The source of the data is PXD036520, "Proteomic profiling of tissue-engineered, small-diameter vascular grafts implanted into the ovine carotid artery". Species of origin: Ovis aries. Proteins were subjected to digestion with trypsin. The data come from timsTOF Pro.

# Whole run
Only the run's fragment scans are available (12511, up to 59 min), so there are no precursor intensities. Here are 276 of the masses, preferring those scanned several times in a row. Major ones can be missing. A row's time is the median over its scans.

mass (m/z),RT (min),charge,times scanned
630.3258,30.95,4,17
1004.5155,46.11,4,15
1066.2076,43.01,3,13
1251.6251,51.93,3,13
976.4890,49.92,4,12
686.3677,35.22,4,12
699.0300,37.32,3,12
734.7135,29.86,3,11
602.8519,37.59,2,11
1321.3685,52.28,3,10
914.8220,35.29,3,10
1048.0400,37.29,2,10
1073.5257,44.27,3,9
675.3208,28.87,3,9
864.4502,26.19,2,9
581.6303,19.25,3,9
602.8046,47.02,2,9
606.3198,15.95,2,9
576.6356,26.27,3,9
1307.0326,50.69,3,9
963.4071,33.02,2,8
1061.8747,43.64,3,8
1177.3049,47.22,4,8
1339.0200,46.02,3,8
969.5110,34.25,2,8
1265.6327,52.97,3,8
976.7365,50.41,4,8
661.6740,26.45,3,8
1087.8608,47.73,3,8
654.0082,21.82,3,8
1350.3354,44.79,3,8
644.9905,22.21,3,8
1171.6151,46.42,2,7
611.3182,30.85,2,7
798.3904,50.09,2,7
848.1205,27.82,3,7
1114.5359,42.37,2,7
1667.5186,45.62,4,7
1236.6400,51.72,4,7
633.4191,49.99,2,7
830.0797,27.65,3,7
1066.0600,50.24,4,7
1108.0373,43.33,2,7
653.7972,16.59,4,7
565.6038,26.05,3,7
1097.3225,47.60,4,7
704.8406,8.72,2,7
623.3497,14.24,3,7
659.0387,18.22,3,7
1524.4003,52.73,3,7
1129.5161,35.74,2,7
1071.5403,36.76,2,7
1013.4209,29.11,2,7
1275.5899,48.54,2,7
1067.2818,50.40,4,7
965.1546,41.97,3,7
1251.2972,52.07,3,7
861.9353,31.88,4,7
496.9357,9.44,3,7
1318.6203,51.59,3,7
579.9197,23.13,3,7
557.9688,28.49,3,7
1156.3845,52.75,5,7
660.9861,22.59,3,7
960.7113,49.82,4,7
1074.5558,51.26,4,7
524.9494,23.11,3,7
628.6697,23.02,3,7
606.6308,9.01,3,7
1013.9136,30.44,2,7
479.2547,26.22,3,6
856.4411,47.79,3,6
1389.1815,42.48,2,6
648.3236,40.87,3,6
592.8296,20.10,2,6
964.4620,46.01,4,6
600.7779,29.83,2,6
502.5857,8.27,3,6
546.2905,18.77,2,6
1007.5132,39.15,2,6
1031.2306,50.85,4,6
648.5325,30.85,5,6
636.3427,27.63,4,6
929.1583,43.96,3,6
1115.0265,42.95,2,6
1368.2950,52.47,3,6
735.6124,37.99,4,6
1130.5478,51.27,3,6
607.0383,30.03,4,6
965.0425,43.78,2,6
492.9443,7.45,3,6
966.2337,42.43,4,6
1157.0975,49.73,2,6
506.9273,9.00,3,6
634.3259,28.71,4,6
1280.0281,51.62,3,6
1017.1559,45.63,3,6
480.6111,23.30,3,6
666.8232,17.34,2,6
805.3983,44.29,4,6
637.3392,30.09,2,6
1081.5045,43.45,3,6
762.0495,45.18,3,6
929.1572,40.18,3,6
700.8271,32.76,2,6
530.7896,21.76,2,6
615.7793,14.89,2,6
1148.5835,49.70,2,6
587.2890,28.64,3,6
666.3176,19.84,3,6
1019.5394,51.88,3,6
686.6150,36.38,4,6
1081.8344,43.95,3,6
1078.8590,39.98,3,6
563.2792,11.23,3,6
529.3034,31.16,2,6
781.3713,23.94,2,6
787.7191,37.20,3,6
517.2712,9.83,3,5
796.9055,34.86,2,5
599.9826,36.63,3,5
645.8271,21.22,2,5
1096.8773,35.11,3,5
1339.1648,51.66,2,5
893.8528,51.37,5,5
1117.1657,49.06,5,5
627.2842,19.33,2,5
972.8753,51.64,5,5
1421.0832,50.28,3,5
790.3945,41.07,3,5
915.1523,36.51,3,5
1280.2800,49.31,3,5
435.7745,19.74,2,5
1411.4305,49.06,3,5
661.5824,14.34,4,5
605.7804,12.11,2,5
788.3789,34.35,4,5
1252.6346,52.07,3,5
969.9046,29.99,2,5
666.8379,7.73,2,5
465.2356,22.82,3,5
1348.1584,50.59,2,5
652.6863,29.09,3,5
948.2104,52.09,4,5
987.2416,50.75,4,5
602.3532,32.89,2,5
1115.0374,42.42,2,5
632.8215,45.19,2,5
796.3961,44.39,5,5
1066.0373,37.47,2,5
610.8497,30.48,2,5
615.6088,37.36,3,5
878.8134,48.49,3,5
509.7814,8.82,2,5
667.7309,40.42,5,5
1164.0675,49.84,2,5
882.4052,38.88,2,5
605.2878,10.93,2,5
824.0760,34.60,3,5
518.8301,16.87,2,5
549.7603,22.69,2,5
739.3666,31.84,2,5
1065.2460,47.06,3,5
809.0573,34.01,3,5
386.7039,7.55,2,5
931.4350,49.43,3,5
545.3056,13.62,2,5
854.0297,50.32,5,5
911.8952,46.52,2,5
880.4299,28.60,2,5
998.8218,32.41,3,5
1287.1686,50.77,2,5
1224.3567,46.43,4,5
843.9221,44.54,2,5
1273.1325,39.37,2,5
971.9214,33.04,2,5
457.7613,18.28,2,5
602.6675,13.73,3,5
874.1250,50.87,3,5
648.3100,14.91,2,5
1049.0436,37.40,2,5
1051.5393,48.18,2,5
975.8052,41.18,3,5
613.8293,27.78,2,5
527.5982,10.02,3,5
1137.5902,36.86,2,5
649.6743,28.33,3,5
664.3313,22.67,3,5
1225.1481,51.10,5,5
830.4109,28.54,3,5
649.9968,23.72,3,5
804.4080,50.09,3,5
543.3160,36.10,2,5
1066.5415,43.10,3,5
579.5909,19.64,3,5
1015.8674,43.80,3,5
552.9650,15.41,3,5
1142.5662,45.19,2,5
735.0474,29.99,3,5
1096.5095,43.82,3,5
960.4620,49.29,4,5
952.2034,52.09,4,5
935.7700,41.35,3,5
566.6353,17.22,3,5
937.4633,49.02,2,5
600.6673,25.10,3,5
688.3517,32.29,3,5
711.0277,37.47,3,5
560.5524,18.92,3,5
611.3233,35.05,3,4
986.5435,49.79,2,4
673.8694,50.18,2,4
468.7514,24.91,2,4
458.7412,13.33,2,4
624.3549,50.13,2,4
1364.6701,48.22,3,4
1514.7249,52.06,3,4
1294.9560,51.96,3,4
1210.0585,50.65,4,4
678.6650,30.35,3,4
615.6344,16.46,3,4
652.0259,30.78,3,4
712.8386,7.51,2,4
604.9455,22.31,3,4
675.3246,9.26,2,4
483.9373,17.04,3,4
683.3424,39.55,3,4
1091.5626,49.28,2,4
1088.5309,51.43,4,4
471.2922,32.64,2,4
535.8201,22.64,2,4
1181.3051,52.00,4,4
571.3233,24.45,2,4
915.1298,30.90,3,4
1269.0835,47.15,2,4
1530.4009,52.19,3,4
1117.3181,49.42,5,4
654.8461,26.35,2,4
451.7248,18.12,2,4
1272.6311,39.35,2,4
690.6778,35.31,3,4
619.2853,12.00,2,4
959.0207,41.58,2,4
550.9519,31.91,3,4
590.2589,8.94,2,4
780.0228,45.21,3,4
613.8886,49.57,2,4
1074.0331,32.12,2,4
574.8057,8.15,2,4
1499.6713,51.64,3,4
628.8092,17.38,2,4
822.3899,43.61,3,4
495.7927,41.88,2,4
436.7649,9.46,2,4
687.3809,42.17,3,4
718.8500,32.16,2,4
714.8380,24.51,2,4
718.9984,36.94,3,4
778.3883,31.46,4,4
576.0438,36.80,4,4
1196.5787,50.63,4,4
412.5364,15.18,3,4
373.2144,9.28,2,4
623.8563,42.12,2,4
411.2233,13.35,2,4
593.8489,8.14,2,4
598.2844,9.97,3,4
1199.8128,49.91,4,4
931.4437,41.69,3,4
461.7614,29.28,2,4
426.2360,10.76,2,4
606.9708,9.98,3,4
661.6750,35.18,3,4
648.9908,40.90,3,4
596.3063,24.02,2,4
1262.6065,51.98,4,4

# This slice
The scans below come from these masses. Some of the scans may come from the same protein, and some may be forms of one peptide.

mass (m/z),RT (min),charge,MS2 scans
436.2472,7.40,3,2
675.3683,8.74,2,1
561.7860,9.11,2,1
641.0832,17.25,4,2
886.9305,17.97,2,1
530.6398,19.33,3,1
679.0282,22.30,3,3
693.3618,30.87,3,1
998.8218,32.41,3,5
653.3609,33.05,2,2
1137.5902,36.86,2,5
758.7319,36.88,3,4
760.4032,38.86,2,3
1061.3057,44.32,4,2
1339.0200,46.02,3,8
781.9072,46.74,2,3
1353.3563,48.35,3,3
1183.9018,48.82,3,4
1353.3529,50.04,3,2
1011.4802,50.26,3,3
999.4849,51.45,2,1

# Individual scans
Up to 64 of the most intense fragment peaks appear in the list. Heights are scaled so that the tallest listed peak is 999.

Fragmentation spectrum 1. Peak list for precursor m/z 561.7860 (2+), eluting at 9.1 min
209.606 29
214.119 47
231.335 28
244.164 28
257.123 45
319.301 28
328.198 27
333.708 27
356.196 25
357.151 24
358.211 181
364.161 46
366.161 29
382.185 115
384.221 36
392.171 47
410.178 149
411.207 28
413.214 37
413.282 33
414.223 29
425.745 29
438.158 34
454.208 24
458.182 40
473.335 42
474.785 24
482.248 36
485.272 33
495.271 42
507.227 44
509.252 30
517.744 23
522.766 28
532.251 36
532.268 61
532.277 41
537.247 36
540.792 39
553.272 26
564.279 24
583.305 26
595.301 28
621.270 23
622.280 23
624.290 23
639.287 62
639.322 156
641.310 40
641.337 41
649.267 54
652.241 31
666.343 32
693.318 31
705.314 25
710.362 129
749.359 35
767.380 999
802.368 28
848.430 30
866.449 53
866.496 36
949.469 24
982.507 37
Sequences that fit:
1) [Carbamyl]-VNVGAGSHPNK, 85%
From: Calponin-homology (CH) domain-containing protein (JEQ12_020190, A0A6P7DLX7)
Annotation: 358.211 is y3 +PNK; 495.271 is y4 +H; 639.322 is y6 +GS; 710.362 is y7 +A; 767.380 is y8 +G; 866.449 is y9 +V; 257.123 is b2 +[Carbamyl]-VN; 356.196 is b3 +V; 413.214 is b4 +G; 564.279 is y5-H2O; 693.318 is y7-NH3; 749.359 is y8-H2O; 848.430 is y9-H2O; 328.198 is a3; 553.272 is parent-NH3++; 214.119 is internal NV

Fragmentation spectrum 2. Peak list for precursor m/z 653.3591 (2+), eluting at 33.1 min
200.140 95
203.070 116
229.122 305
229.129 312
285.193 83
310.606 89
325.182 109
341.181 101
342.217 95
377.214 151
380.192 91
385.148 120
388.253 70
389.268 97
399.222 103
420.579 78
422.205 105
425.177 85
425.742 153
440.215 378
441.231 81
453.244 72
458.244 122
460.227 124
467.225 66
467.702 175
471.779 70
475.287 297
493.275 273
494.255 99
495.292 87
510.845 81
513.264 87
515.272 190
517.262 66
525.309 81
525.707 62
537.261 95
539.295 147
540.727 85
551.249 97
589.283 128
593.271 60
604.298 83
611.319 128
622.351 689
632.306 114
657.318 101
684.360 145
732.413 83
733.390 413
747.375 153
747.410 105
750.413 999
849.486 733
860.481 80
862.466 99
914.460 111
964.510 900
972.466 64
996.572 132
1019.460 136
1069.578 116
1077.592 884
Sequences that fit:
1) GK[Carbamyl]LDVQFSGLAK, 75%
2) [Carbamyl]-GKLDVQFSGLAK, 15%
The site of the modification is ambiguous.
From: Calponin-homology (CH) domain-containing protein (JEQ12_020190, A0A6P7DLX7)
Annotation for the leading candidate: 388.253 is y4; 475.287 is y5 +S; 622.351 is y6 +F; 750.413 is y7 +Q; 849.486 is y8 +V; 964.510 is y9 +D; 1077.592 is y10 +L; 539.295 is y10++; 229.129 is b2 +GK[Carbamyl]; 342.217 is b3 +L; 684.360 is b6 +DVQ; 200.140 is y2-H2O; 732.413 is y7-H2O; 733.390 is y7-NH3; 325.182 is b3-NH3; 440.215 is b4-NH3; 285.193 is internal K[Carbamyl]L

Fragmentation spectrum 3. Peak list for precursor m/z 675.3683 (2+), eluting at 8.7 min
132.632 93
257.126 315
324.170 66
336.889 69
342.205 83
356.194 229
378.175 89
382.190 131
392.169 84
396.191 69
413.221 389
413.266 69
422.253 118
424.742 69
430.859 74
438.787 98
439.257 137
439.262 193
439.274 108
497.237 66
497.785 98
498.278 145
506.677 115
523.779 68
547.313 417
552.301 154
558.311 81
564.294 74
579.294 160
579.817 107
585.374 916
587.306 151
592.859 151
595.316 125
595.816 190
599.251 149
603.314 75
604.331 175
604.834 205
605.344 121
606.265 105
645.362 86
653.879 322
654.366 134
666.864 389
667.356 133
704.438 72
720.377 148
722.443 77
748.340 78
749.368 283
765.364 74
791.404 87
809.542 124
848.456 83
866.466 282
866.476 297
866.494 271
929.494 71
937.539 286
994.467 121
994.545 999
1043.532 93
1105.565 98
Relative to scan 1, the neutral mass is about 227.16 Da heavier. Shared peaks include that scan's b2, b3 and b4. Shifted by that mass: scan 1's y3 to 585.374 (y5 here), y4 to 722.443 (y6 here), y6 to 866.476 (y8 here), y7 to 937.539 (y9 here), y8 to 994.545 (y10 here).
Sequences that fit:
1) [Carbamyl]-VNVGAGSHPNKVK, 85%
From: Calponin-homology (CH) domain-containing protein (JEQ12_020190, A0A6P7DLX7)
Annotation: 585.374 is y5; 722.443 is y6 +H; 866.476 is y8 +GS; 937.539 is y9 +A; 994.545 is y10 +G; 497.785 is y10++; 547.313 is y11++ +V; 604.331 is y12++ +N; 257.126 is b2 +[Carbamyl]-VN; 356.194 is b3 +V; 413.221 is b4 +G; 765.364 is b8; 424.742 is y8-H2O++; 595.316 is y12-H2O++; 595.816 is y12-NH3++; 396.191 is b4-NH3; 748.340 is b8-NH3; 666.864 is parent-NH3++; 604.834 is y12++ M+1

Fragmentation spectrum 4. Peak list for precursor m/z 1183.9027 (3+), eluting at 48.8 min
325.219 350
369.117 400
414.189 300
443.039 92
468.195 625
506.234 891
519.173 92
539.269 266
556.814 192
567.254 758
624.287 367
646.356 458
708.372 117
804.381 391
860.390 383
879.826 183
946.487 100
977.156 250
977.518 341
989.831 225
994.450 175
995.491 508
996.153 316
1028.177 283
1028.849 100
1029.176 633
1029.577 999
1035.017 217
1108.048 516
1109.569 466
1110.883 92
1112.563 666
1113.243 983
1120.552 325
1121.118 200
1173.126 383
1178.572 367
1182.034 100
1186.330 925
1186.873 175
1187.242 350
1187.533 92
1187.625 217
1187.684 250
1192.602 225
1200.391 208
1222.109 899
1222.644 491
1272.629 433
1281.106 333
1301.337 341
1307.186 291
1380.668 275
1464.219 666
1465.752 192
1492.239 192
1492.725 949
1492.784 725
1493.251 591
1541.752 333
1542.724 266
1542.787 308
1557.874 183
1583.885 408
Sequences that fit:
1) C[Pyro-carbamidomethyl]APGVVGPAEADIDFDIIRNDNDTFTVKYTPR, 35%
From: Calponin-homology (CH) domain-containing protein (JEQ12_020190, A0A6P7DLX7), if the peptide is right
Annotation: 556.814 is y9++; 1108.048 is y18++; 1222.109 is y20++ +ID; 1492.239 is y26++; 1541.752 is y27++ +V; 369.117 is b4; 468.195 is b5 +V; 567.254 is b6 +V; 624.287 is b7 +G; 646.356 is y5-H2O

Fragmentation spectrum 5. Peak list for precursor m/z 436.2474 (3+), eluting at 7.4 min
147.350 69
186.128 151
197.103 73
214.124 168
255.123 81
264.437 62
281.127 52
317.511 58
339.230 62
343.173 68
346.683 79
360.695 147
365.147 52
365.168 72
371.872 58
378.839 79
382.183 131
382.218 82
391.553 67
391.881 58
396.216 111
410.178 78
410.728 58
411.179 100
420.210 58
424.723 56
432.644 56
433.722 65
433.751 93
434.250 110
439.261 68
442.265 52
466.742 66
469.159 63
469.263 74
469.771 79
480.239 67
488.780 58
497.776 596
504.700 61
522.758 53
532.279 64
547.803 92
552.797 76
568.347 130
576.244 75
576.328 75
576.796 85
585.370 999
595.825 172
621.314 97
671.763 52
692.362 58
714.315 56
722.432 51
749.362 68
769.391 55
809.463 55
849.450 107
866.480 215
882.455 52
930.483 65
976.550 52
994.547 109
Relative to scan 3, the neutral mass is about 43.00 Da lighter. The peaks in common include that scan's y5, y6, y8, y10 and y10++.
Sequences that fit:
1) VNVGAGSHPNKVK, 99%
From: Calponin-homology (CH) domain-containing protein (JEQ12_020190, A0A6P7DLX7)
Annotation: 585.370 is y5; 722.432 is y6 +H; 809.463 is y7 +S; 866.480 is y8 +G; 433.751 is y8++; 469.263 is y9++ +A; 994.547 is y10 +G; 497.776 is y10++; 568.347 is y5-NH3; 849.450 is y8-NH3; 976.550 is y10-H2O; 595.825 is y12-NH3++; 522.758 is b11-NH3++

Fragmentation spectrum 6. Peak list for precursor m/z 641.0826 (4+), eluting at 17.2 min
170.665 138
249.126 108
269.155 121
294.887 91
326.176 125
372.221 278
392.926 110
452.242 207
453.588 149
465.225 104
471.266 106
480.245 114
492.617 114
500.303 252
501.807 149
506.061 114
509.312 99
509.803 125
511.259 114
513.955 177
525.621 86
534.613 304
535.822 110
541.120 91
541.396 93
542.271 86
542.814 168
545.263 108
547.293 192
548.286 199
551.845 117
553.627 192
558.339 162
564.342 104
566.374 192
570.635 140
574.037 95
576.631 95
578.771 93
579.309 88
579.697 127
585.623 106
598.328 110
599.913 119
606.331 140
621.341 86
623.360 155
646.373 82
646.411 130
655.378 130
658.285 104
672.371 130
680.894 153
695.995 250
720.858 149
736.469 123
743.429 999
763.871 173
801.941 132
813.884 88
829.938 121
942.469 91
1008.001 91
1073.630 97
Sequences that fit:
1) HGGKAPLKVQVQDNEGC[Carbamidomethyl]PVEATVK, 90%
From: Calponin-homology (CH) domain-containing protein (JEQ12_020190, A0A6P7DLX7)
Annotation: 646.373 is y6; 743.429 is y7 +P; 372.221 is y7++; 452.242 is y8++ +C[Carbamidomethyl]; 545.263 is y10++ +EG; 548.286 is b6; 558.339 is b11++; 453.588 is b13+++ +QD; 534.613 is b15+++ +NE; 829.938 is b16++ +G; 553.627 is b16+++; 1008.001 is b19++ +C[Carbamidomethyl]PV; 942.469 is y9-H2O

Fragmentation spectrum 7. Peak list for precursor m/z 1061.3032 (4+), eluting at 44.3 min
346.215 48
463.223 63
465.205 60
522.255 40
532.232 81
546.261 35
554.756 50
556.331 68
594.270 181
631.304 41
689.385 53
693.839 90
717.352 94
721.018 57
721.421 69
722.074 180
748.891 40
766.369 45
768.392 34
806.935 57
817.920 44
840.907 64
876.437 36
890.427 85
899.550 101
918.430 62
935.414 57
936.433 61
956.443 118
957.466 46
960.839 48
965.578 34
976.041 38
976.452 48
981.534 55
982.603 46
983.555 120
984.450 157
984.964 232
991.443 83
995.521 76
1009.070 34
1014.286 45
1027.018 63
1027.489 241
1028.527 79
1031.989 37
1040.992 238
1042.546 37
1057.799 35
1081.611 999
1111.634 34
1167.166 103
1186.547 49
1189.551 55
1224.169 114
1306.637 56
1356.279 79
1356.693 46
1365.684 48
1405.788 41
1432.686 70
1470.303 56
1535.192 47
Sequences that fit:
1) FVPREEGPYEVEVTYDGIPVPGSPFSLEAVPPTKPSKVK, 60%
From: Calponin-homology (CH) domain-containing protein (JEQ12_020190, A0A6P7DLX7), if the peptide is right
Annotation: 983.555 is y19++; 1081.611 is y21++ +PV; 721.421 is y21+++; 1224.169 is y24++ +DGI; 1405.788 is y27++ +VTY; 1470.303 is y28++ +E; 1432.686 is b12; 766.369 is b13++ +V; 984.450 is b17++; 1040.992 is b18++ +I; 1186.547 is b10-H2O; 594.270 is b10-NH3++; 1031.989 is b18-H2O++

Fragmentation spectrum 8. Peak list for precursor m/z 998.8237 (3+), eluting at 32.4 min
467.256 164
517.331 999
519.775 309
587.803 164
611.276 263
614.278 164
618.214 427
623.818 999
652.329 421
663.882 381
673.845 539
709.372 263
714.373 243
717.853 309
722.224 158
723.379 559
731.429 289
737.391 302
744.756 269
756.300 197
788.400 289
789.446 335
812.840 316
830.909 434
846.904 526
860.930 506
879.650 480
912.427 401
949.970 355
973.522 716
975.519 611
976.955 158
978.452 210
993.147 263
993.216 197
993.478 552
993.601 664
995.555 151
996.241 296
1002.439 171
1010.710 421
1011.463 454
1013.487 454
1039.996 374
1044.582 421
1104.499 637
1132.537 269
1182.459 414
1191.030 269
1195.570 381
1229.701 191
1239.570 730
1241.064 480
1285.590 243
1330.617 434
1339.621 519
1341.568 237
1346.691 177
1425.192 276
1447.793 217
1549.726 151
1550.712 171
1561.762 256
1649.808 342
Sequences that fit:
1) TGLKAHEPTYFTVDC[Carbamidomethyl]TEAGQGDVSIGIK, 90%
From: Calponin-homology (CH) domain-containing protein (JEQ12_020190, A0A6P7DLX7)
Annotation: 517.331 is y5; 731.429 is y7 +DV; 973.522 is y10 +GQG; 1044.582 is y11 +A; 717.853 is y14++ +C[Carbamidomethyl]TE; 1549.726 is y15 +D; 737.391 is b7; 1346.691 is b12; 673.845 is b12++; 723.379 is b13++ +V; 1011.463 is b18++; 1039.996 is b19++ +G; 1132.537 is b21++ +QG; 1239.570 is b23++ +DV; 1339.621 is b25++ +SI; 714.373 is b13-H2O++; 1330.617 is b25-H2O++; 993.147 is parent-NH3+++; 993.478 is parent-NH3+++ M+1

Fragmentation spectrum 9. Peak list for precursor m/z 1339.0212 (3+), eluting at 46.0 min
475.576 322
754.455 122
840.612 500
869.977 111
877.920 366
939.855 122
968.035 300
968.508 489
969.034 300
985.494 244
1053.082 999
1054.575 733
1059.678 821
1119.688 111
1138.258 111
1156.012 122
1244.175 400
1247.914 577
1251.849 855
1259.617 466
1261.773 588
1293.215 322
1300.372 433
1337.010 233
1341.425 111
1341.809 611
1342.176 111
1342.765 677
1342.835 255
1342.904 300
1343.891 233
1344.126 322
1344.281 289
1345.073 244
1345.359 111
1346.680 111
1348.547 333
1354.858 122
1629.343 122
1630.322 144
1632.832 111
Sequences that fit:
1) FVPREEGPYEVEVTYDGIPVPGSPFSLEAVPPTKPSK, 60%
From: Calponin-homology (CH) domain-containing protein (JEQ12_020190, A0A6P7DLX7), if the peptide is right
Annotation: 754.455 is y7; 869.977 is y17++; 968.035 is y19++ +PV; 1053.082 is y21++ +GI; 1629.343 is y31++; 1259.617 is b23++

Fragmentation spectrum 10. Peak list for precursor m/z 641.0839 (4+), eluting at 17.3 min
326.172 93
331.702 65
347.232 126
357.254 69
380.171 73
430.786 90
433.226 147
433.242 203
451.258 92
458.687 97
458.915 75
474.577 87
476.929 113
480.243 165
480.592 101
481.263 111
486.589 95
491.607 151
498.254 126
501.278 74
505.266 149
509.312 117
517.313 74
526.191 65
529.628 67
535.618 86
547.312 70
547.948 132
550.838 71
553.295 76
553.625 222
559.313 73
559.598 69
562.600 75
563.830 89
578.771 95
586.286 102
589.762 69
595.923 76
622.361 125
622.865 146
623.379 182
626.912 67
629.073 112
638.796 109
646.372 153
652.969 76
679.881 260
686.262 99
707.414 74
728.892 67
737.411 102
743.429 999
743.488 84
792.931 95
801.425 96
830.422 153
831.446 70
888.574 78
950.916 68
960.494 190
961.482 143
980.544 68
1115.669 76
Same precursor as scan 6 and at about the same time. Shared peaks include that scan's b16+++, y6 and y7.
Sequences that fit:
1) HGGKAPLKVQVQDNEGC[Carbamidomethyl]PVEATVK, 90%
From: Calponin-homology (CH) domain-containing protein (JEQ12_020190, A0A6P7DLX7)
Annotation: 347.232 is y3 +TVK; 547.312 is y5 +EA; 646.372 is y6 +V; 743.429 is y7 +P; 960.494 is y9 +GC[Carbamidomethyl]; 1115.669 is b11; 622.361 is b12++ +Q; 679.881 is b13++ +D; 491.607 is b14+++ +N; 801.425 is b15++ +E; 553.625 is b16+++ +G; 433.226 is b5-H2O; 326.172 is internal PVE; 498.254 is internal PVEAT; 622.865 is b12++ M+1

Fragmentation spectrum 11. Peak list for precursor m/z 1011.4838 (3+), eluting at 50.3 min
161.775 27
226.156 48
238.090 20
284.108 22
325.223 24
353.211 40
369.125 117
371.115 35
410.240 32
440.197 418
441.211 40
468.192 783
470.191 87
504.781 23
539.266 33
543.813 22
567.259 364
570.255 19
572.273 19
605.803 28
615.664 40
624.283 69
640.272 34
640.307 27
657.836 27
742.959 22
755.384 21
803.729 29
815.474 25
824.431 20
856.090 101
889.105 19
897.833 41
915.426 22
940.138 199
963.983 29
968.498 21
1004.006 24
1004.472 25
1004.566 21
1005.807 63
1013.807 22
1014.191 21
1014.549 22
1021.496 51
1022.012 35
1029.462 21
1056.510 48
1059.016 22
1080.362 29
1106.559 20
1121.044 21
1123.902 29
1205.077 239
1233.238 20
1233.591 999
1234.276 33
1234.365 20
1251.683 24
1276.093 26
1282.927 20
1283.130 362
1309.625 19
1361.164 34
Sequences that fit:
1) C[Pyro-carbamidomethyl]APGVVGPAEADIDFDIIRNDNDTFTVK, 35%
From: Calponin-homology (CH) domain-containing protein (JEQ12_020190, A0A6P7DLX7), if the peptide is right
Annotation: 824.431 is y7; 1056.510 is y18++; 1121.044 is y19++ +E; 1205.077 is y21++ +PA; 1233.591 is y22++ +G; 1283.130 is y23++ +V; 1361.164 is y25++ +GV; 940.138 is y26+++ +P; 369.125 is b4; 468.192 is b5 +V; 567.259 is b6 +V; 624.283 is b7 +G; 284.108 is a3; 440.197 is a5; 539.266 is a6; 1005.807 is parent-NH3+++; 410.240 is internal PGVVG

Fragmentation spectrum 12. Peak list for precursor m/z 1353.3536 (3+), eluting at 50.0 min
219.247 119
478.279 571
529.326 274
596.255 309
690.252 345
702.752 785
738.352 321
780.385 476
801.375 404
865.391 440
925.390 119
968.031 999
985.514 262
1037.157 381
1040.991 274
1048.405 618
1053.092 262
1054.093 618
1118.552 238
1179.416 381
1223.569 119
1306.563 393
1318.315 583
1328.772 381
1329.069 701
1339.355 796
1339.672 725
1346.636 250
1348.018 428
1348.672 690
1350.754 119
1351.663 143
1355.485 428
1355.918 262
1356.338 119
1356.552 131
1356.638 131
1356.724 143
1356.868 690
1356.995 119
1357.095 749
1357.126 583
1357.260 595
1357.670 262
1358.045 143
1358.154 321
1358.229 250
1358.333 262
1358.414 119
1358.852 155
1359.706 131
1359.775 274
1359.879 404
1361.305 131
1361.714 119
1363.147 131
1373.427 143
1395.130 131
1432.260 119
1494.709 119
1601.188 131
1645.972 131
Sequences that fit:
1) [Carbamyl]-FVPREEGPYEVEVTYDGIPVPGSPFSLEAVPPTKPSK, 30%
From: Calponin-homology (CH) domain-containing protein (JEQ12_020190, A0A6P7DLX7), if the peptide is right
Annotation: 968.031 is y19++; 1053.092 is y21++ +GI; 1356.724 is y26++; 801.375 is b6; 1346.636 is b11; 738.352 is b12++ +E; 1494.709 is b27-NH3++

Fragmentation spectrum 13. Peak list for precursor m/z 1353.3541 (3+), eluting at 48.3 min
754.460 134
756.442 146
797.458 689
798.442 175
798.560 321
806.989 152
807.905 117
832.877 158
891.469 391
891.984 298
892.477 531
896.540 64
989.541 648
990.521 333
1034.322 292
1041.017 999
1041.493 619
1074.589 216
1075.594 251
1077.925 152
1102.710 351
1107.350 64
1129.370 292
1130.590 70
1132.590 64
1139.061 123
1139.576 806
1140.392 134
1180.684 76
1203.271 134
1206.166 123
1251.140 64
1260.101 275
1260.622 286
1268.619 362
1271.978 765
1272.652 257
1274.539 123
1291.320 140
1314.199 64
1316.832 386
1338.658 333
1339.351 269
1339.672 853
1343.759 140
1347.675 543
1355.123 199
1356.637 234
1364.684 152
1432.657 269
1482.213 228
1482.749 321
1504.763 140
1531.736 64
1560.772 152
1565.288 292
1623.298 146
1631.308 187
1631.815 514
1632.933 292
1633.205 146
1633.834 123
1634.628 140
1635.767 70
Sequences that fit:
1) FVPREEGPYEVEVTYDGIPVPGSPFSLEAVPPTKPSK[Carbamyl], 35%
From: Calponin-homology (CH) domain-containing protein (JEQ12_020190, A0A6P7DLX7), if the peptide is right
Annotation: 797.458 is y7; 891.469 is y17++; 989.541 is y19++ +PV; 1074.589 is y21++ +GI; 1432.657 is b12; 1531.736 is b13 +V; 1041.017 is b18++; 1139.061 is b20++ +PV; 1631.308 is b30++; 1565.288 is y29-NH3++; 807.905 is b14-H2O++; 1347.675 is parent-NH3+++; 1631.815 is b30++ M+1

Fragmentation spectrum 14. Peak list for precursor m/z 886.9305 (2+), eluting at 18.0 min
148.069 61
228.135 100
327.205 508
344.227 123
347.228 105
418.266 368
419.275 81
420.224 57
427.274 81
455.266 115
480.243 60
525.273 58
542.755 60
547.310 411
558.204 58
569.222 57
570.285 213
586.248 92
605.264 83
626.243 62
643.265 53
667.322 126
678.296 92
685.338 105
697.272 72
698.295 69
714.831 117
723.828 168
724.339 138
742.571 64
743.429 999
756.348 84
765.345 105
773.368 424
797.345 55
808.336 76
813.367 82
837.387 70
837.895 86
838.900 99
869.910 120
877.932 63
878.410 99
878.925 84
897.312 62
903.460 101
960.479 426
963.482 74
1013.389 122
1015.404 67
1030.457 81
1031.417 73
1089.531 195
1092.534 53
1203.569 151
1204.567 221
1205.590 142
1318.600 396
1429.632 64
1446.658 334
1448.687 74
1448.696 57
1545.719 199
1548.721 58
Compared with scan 10, the neutral mass is about 788.46 Da lighter. Shared peaks include scan 10's y3, y5, y7 and y9. Moved by the same mass: scan 10's b11 to 327.205 (b3 here).
Sequences that fit:
1) VQVQDNEGC[Carbamidomethyl]PVEATVK, 99%
From: Calponin-homology (CH) domain-containing protein (JEQ12_020190, A0A6P7DLX7)
Annotation: 347.228 is y3 +TVK; 418.266 is y4 +A; 547.310 is y5 +E; 743.429 is y7 +PV; 903.460 is y8 +C[Carbamidomethyl]; 960.479 is y9 +G; 1089.531 is y10 +E; 1203.569 is y11 +N; 1318.600 is y12 +D; 1446.658 is y13 +Q; 723.828 is y13++; 1545.719 is y14 +V; 773.368 is y14++; 837.387 is y15++ +Q; 228.135 is b2 +VQ; 327.205 is b3 +V; 455.266 is b4 +Q; 570.285 is b5 +D; 813.367 is b7 +NE; 1429.632 is y13-NH3; 714.831 is y13-H2O++; 1013.389 is b9-NH3; 877.932 is parent-H2O++; 878.410 is parent-NH3++; 837.895 is y15++ M+1; 1204.567 is y11 M+1

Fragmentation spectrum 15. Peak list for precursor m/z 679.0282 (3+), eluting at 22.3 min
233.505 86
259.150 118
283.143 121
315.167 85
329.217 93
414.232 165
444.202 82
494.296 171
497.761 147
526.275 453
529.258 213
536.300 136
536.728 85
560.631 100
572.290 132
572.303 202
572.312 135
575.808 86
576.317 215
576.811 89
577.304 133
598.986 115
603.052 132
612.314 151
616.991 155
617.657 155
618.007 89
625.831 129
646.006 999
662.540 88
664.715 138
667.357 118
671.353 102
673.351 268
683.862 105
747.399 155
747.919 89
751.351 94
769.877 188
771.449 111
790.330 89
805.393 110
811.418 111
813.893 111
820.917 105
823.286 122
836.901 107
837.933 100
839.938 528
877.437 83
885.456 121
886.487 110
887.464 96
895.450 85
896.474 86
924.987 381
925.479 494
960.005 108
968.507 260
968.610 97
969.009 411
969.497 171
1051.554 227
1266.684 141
Sequences that fit:
1) VSGLGEKVDVGKDQEFTVK, 99%
From: Calponin-homology (CH) domain-containing protein (JEQ12_020190, A0A6P7DLX7)
Annotation: 494.296 is y4; 497.761 is y8++; 1051.554 is y9 +G; 526.275 is y9++; 575.808 is y10++ +V; 811.418 is y14++; 839.938 is y15++ +G; 896.474 is y16++ +L; 924.987 is y17++ +G; 616.991 is y17+++; 968.507 is y18++ +S; 646.006 is y18+++; 414.232 is b5; 885.456 is b9; 895.450 is b17++; 329.217 is y3-H2O; 887.464 is y16-H2O++; 960.005 is y18-NH3++; 576.317 is b12-H2O++; 576.811 is b12-NH3++; 1266.684 is b13-H2O; 673.351 is parent-NH3+++; 315.167 is internal GEK; 969.009 is y18++ M+1

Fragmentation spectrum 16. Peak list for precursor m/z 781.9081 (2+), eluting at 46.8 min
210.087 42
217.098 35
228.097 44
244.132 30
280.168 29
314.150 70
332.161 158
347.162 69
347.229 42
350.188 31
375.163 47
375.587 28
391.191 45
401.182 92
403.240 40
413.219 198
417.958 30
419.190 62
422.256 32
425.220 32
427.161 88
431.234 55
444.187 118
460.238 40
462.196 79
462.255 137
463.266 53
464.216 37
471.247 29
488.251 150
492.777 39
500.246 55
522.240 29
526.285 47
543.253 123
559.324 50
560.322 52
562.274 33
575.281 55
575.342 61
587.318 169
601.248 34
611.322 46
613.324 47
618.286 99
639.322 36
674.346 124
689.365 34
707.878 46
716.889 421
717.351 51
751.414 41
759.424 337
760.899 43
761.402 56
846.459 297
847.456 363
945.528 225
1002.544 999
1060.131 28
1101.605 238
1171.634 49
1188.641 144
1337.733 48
Sequences that fit:
1) [Carbamyl]-SPFSVGVSPSLDLSK, 90%
From: Calponin-homology (CH) domain-containing protein (JEQ12_020190, A0A6P7DLX7)
Annotation: 347.229 is y3 +LSK; 462.255 is y4 +D; 575.342 is y5 +L; 759.424 is y7 +PS; 846.459 is y8 +S; 945.528 is y9 +V; 1002.544 is y10 +G; 1101.605 is y11 +V; 1188.641 is y12 +S; 716.889 is y14++ +PF; 228.097 is b2 +[Carbamyl]-SP; 375.163 is b3 +F; 462.196 is b4 +S; 618.286 is b6 +VG; 717.351 is b7 +V; 492.777 is y10-H2O++; 1171.634 is y12-NH3; 707.878 is y14-H2O++; 210.087 is b2-H2O; 444.187 is b4-H2O; 543.253 is b5-H2O; 689.365 is a7; 314.150 is internal PFS-H2O; 332.161 is internal PFS; 488.251 is internal PFSVG; 526.285 is internal PSLDL; 587.318 is internal PFSVGV

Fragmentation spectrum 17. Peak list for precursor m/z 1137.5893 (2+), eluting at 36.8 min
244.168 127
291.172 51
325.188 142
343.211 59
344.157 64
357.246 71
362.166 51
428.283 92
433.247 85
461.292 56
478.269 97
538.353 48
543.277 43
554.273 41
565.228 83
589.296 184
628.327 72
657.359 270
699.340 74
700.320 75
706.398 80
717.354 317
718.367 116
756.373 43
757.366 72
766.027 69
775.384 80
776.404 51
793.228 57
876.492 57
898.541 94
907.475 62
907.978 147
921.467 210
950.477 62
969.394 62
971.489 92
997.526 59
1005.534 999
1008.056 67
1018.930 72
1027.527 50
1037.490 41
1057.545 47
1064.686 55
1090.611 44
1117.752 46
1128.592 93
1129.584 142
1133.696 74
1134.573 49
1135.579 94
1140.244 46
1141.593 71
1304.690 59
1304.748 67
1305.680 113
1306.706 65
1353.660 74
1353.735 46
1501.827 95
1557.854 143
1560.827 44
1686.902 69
Sequences that fit:
1) YTPVQQGPVGINVTYGGDAIPK, 99%
From: Calponin-homology (CH) domain-containing protein (JEQ12_020190, A0A6P7DLX7)
Annotation: 244.168 is y2 +PK; 357.246 is y3 +I; 428.283 is y4 +A; 657.359 is y7 +GGD; 921.467 is y9 +TY; 1134.573 is y11 +NV; 1304.690 is y13 +GI; 1557.854 is y16 +GPV; 907.475 is y18++ +QQ; 1005.534 is y20++ +PV; 362.166 is b3 +YTP; 589.296 is b5 +VQ; 717.354 is b6 +Q; 1027.527 is b10; 1353.735 is b13 +INV; 344.157 is b3-H2O; 699.340 is b6-H2O; 700.320 is b6-NH3; 756.373 is b7-H2O; 757.366 is b7-NH3; 1128.592 is parent-H2O++; 325.188 is internal PVQ

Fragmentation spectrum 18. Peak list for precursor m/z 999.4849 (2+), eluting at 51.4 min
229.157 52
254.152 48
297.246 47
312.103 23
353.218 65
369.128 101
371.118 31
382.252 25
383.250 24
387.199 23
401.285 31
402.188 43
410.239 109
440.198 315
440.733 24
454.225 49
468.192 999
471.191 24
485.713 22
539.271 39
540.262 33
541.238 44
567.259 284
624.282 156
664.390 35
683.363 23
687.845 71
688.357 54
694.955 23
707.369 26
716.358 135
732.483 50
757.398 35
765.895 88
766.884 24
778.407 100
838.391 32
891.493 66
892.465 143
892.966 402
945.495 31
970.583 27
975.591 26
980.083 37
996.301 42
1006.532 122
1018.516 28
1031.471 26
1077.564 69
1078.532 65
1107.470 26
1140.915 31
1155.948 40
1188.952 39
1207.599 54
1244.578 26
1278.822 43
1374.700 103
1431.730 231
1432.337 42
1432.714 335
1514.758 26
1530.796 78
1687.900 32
Sequences that fit:
1) C[Pyro-carbamidomethyl]APGVVGPAEADIDFDIIR, 75%
From: Calponin-homology (CH) domain-containing protein (JEQ12_020190, A0A6P7DLX7), if the peptide is right
Annotation: 401.285 is y3 +IIR; 778.407 is y6 +DFD; 891.493 is y7 +I; 1006.532 is y8 +D; 1077.564 is y9 +A; 1374.700 is y12 +PAE; 687.845 is y12++; 1431.730 is y13 +G; 716.358 is y13++; 1530.796 is y14 +V; 765.895 is y14++; 892.465 is y17++ +PGV; 312.103 is b3 +C[Pyro-carbamidomethyl]AP; 369.128 is b4 +G; 468.192 is b5 +V; 567.259 is b6 +V; 624.282 is b7 +G; 1107.470 is b12; 440.198 is a5; 254.152 is internal PGV; 353.218 is internal PGVV; 410.239 is internal PGVVG

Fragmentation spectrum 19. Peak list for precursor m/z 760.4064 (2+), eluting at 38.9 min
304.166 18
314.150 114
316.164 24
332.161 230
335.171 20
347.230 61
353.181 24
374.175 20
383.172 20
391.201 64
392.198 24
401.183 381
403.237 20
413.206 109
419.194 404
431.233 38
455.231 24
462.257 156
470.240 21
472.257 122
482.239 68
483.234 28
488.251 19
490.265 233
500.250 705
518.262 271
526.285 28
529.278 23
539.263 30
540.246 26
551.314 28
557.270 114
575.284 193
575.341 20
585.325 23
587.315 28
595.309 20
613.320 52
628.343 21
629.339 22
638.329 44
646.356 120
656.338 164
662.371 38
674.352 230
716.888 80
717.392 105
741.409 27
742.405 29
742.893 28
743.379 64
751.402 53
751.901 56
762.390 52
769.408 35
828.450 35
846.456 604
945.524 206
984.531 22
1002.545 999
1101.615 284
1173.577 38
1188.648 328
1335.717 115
Compared with scan 16, the neutral mass is about 43.00 Da lighter. Shared peaks include scan 16's y4, y5, y8, y9, y10, y11, y12 and y14++. Shifted by that mass: scan 16's b3 to 332.161, b4 to 419.194, b6 to 575.284, b7 to 674.352.
Sequences that fit:
1) SPFSVGVSPSLDLSK, 99%
From: Calponin-homology (CH) domain-containing protein (JEQ12_020190, A0A6P7DLX7)
Annotation: 347.230 is y3 +LSK; 462.257 is y4 +D; 575.341 is y5 +L; 662.371 is y6 +S; 846.456 is y8 +SP; 945.524 is y9 +V; 1002.545 is y10 +G; 1101.615 is y11 +V; 551.314 is y11++; 1188.648 is y12 +S; 1335.717 is y13 +F; 716.888 is y14++ +P; 332.161 is b3 +SPF; 419.194 is b4 +S; 518.262 is b5 +V; 575.284 is b6 +G; 674.352 is b7 +V; 1173.577 is b12; 741.409 is y7-H2O; 742.405 is y7-NH3; 828.450 is y8-H2O; 984.531 is y10-H2O; 314.150 is b3-H2O; 401.183 is b4-H2O; 500.250 is b5-H2O; 557.270 is b6-H2O; 656.338 is b7-H2O; 743.379 is b8-H2O; 304.166 is a3; 391.201 is a4; 490.265 is a5; 646.356 is a7; 751.402 is parent-H2O++; 413.206 is internal PSLD; 431.233 is internal PFSV; 488.251 is internal PFSVG; 526.285 is internal PSLDL; 587.315 is internal PFSVGV; 613.320 is internal PSLDLS; 717.392 is y14++ M+1; 751.901 is parent-H2O++ M+1

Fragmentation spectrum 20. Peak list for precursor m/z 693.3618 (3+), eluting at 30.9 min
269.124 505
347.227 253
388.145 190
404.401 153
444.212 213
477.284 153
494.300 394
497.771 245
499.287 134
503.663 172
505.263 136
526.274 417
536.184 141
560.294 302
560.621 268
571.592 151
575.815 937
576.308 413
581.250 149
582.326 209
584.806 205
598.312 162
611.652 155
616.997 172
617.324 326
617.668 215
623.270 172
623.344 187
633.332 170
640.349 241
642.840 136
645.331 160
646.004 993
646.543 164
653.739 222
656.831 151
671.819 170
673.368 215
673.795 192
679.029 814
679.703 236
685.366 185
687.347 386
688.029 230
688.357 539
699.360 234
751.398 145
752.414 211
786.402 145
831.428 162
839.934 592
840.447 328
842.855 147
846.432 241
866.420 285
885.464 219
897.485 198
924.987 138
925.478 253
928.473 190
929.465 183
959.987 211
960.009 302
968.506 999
Relative to scan 15, the neutral mass is about 43.00 Da heavier. The peaks in common include scan 15's y8++, y9++, y10++, y15++, y17++, y17+++, y18++ and y18+++. Shifted by that mass: that scan's b9 to 928.473.
Sequences that fit:
1) [Carbamyl]-VSGLGEKVDVGKDQEFTVK, 85%
From: Calponin-homology (CH) domain-containing protein (JEQ12_020190, A0A6P7DLX7)
Annotation: 347.227 is y3 +TVK; 494.300 is y4 +F; 623.344 is y5 +E; 751.398 is y6 +Q; 866.420 is y7 +D; 497.771 is y8++ +K; 526.274 is y9++ +G; 575.815 is y10++ +V; 633.332 is y11++ +D; 839.934 is y15++; 924.987 is y17++ +GL; 616.997 is y17+++; 968.506 is y18++ +S; 646.004 is y18+++; 928.473 is b9; 831.428 is y15-NH3++; 959.987 is y18-NH3++; 269.124 is b3-H2O; 505.263 is b10-H2O++; 598.312 is b12-NH3++; 687.347 is parent-H2O+++

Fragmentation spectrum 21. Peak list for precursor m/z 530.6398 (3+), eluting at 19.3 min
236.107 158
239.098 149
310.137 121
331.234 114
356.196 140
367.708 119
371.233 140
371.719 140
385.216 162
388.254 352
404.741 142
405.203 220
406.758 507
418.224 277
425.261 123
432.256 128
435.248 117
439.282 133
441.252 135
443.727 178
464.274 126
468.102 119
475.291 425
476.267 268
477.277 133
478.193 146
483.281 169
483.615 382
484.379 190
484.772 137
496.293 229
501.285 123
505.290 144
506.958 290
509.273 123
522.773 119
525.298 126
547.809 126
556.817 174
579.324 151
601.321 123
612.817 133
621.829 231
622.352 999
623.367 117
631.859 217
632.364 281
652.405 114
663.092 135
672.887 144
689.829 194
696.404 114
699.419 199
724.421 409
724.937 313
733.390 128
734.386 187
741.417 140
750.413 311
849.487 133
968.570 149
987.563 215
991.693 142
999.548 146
Sequences that fit:
1) AAGKGKLDVQFSGLAK, 99%
From: Calponin-homology (CH) domain-containing protein (JEQ12_020190, A0A6P7DLX7)
Annotation: 331.234 is y3 +LAK; 388.254 is y4 +G; 475.291 is y5 +S; 622.352 is y6 +F; 750.413 is y7 +Q; 849.487 is y8 +V; 631.859 is y12++; 464.274 is y13+++ +K; 724.421 is y14++ +G; 483.281 is y14+++; 506.958 is y15+++ +A; 385.216 is b5; 741.417 is b8 +KLD; 968.570 is b10 +VQ; 484.772 is b10++; 371.233 is y4-NH3; 733.390 is y7-NH3; 496.293 is b6-NH3; 476.267 is b10-NH3++; 621.829 is b13-NH3++; 632.364 is y12++ M+1

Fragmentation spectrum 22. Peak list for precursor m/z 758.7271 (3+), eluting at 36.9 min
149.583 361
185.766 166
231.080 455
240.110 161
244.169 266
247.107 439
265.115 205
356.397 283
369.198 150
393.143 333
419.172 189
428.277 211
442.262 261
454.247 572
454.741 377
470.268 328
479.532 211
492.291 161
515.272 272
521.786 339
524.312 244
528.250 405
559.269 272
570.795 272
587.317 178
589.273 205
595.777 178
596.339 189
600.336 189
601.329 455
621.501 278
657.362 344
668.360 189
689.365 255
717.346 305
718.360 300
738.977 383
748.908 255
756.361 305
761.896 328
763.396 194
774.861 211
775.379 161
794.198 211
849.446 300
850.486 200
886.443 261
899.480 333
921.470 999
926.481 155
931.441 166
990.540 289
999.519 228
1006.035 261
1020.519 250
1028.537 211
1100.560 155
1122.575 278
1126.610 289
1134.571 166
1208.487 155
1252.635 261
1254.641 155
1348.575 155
Same neutral mass as scan 17, in a different charge state and at about the same time. Recurring here: scan 17's b6, y2, y4, y7, y9 and y11.
Sequences that fit:
1) YTPVQQGPVGINVTYGGDAIPK, 90%
From: Calponin-homology (CH) domain-containing protein (JEQ12_020190, A0A6P7DLX7)
Annotation: 244.169 is y2 +PK; 428.277 is y4 +AI; 600.336 is y6 +GD; 657.362 is y7 +G; 921.470 is y9 +TY; 1020.519 is y10 +V; 1134.571 is y11 +N; 265.115 is b2 +YT; 717.346 is b6; 1254.641 is b12; 559.269 is y11-NH3++; 247.107 is b2-H2O; 756.361 is b7-H2O; 1122.575 is b11-H2O

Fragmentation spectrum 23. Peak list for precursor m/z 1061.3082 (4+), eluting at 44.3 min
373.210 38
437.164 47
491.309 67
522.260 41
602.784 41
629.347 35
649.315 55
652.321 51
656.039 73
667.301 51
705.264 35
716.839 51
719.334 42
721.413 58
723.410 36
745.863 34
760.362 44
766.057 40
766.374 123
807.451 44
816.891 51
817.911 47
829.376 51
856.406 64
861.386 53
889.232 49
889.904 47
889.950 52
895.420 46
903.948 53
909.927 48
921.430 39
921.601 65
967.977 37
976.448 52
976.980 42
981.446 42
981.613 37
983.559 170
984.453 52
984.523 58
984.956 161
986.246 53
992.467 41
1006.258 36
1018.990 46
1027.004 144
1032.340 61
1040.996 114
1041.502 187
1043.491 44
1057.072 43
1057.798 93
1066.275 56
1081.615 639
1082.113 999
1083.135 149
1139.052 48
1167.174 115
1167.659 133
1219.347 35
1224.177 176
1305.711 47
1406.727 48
Sequences that fit:
1) FVPREEGPYEVEVTYDGIPVPGSPFSLEAVPPTKPSKVK, 90%
From: Calponin-homology (CH) domain-containing protein (JEQ12_020190, A0A6P7DLX7)
Annotation: 981.613 is y9; 491.309 is y9++; 983.559 is y19++; 656.039 is y19+++; 1081.615 is y21++ +PV; 721.413 is y21+++; 1224.177 is y24++ +DGI; 1305.711 is y25++ +Y; 629.347 is b5; 602.784 is b10++; 652.321 is b11++ +V; 716.839 is b12++ +E; 766.374 is b13++ +V; 816.891 is b14++ +T; 984.453 is b17++ +YDG; 1040.996 is b18++ +I; 1139.052 is b20++ +PV; 895.420 is b8-NH3; 437.164 is internal TYDG; 1041.502 is b18++ M+1; 1082.113 is y21++ M+1

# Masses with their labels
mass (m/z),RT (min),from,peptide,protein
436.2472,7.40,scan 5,VNVGAGSHPNKVK,Calponin-homology (CH) domain-containing protein (A0A6P7DLX7)
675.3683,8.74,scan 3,[Carbamyl]-VNVGAGSHPNKVK,Calponin-homology (CH) domain-containing protein (A0A6P7DLX7)
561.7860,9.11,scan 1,[Carbamyl]-VNVGAGSHPNK,Calponin-homology (CH) domain-containing protein (A0A6P7DLX7)
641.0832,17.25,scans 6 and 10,HGGKAPLKVQVQDNEGC[Carbamidomethyl]PVEATVK,Calponin-homology (CH) domain-containing protein (A0A6P7DLX7)
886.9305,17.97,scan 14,VQVQDNEGC[Carbamidomethyl]PVEATVK,Calponin-homology (CH) domain-containing protein (A0A6P7DLX7)
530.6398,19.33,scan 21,AAGKGKLDVQFSGLAK,Calponin-homology (CH) domain-containing protein (A0A6P7DLX7)
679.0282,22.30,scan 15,VSGLGEKVDVGKDQEFTVK,Calponin-homology (CH) domain-containing protein (A0A6P7DLX7)
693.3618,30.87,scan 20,[Carbamyl]-VSGLGEKVDVGKDQEFTVK,Calponin-homology (CH) domain-containing protein (A0A6P7DLX7)
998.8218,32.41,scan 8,TGLKAHEPTYFTVDC[Carbamidomethyl]TEAGQGDVSIGIK,Calponin-homology (CH) domain-containing protein (A0A6P7DLX7)
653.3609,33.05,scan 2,GK[Carbamyl]LDVQFSGLAK (site uncertain),Calponin-homology (CH) domain-containing protein (A0A6P7DLX7)
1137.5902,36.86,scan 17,YTPVQQGPVGINVTYGGDAIPK,Calponin-homology (CH) domain-containing protein (A0A6P7DLX7)
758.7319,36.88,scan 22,YTPVQQGPVGINVTYGGDAIPK,Calponin-homology (CH) domain-containing protein (A0A6P7DLX7)
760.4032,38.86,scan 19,SPFSVGVSPSLDLSK,Calponin-homology (CH) domain-containing protein (A0A6P7DLX7)
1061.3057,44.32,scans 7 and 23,FVPREEGPYEVEVTYDGIPVPGSPFSLEAVPPTKPSKVK,Calponin-homology (CH) domain-containing protein (A0A6P7DLX7)
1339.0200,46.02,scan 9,FVPREEGPYEVEVTYDGIPVPGSPFSLEAVPPTKPSK (uncertain),"Calponin-homology (CH) domain-containing protein (A0A6P7DLX7), if the peptide is right"
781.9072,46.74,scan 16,[Carbamyl]-SPFSVGVSPSLDLSK,Calponin-homology (CH) domain-containing protein (A0A6P7DLX7)
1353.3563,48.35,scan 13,FVPREEGPYEVEVTYDGIPVPGSPFSLEAVPPTKPSK[Carbamyl] (only a guess),"Calponin-homology (CH) domain-containing protein (A0A6P7DLX7), if the peptide is right"
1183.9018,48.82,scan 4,C[Pyro-carbamidomethyl]APGVVGPAEADIDFDIIRNDNDTFTVKYTPR (only a guess),"Calponin-homology (CH) domain-containing protein (A0A6P7DLX7), if the peptide is right"
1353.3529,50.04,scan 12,[Carbamyl]-FVPREEGPYEVEVTYDGIPVPGSPFSLEAVPPTKPSK (only a guess),"Calponin-homology (CH) domain-containing protein (A0A6P7DLX7), if the peptide is right"
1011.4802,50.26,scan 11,C[Pyro-carbamidomethyl]APGVVGPAEADIDFDIIRNDNDTFTVK (only a guess),"Calponin-homology (CH) domain-containing protein (A0A6P7DLX7), if the peptide is right"
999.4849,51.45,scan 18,C[Pyro-carbamidomethyl]APGVVGPAEADIDFDIIR (uncertain),"Calponin-homology (CH) domain-containing protein (A0A6P7DLX7), if the peptide is right"

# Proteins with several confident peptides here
- Scans 1, 2, 3, 5, 6, 8, 10, 14, 15, 16, 17, 19, 20, 21, 22 and 23: 11 peptides of Calponin-homology (CH) domain-containing protein (JEQ12_020190, A0A6P7DLX7). These scans cover residues 701-724, 761-773, 782-809, 901-916, 937-973, 976-994 and 1033-1071 of its 2639 residues. Scans 4, 7, 9, 11, 12, 13 and 18 may belong here too.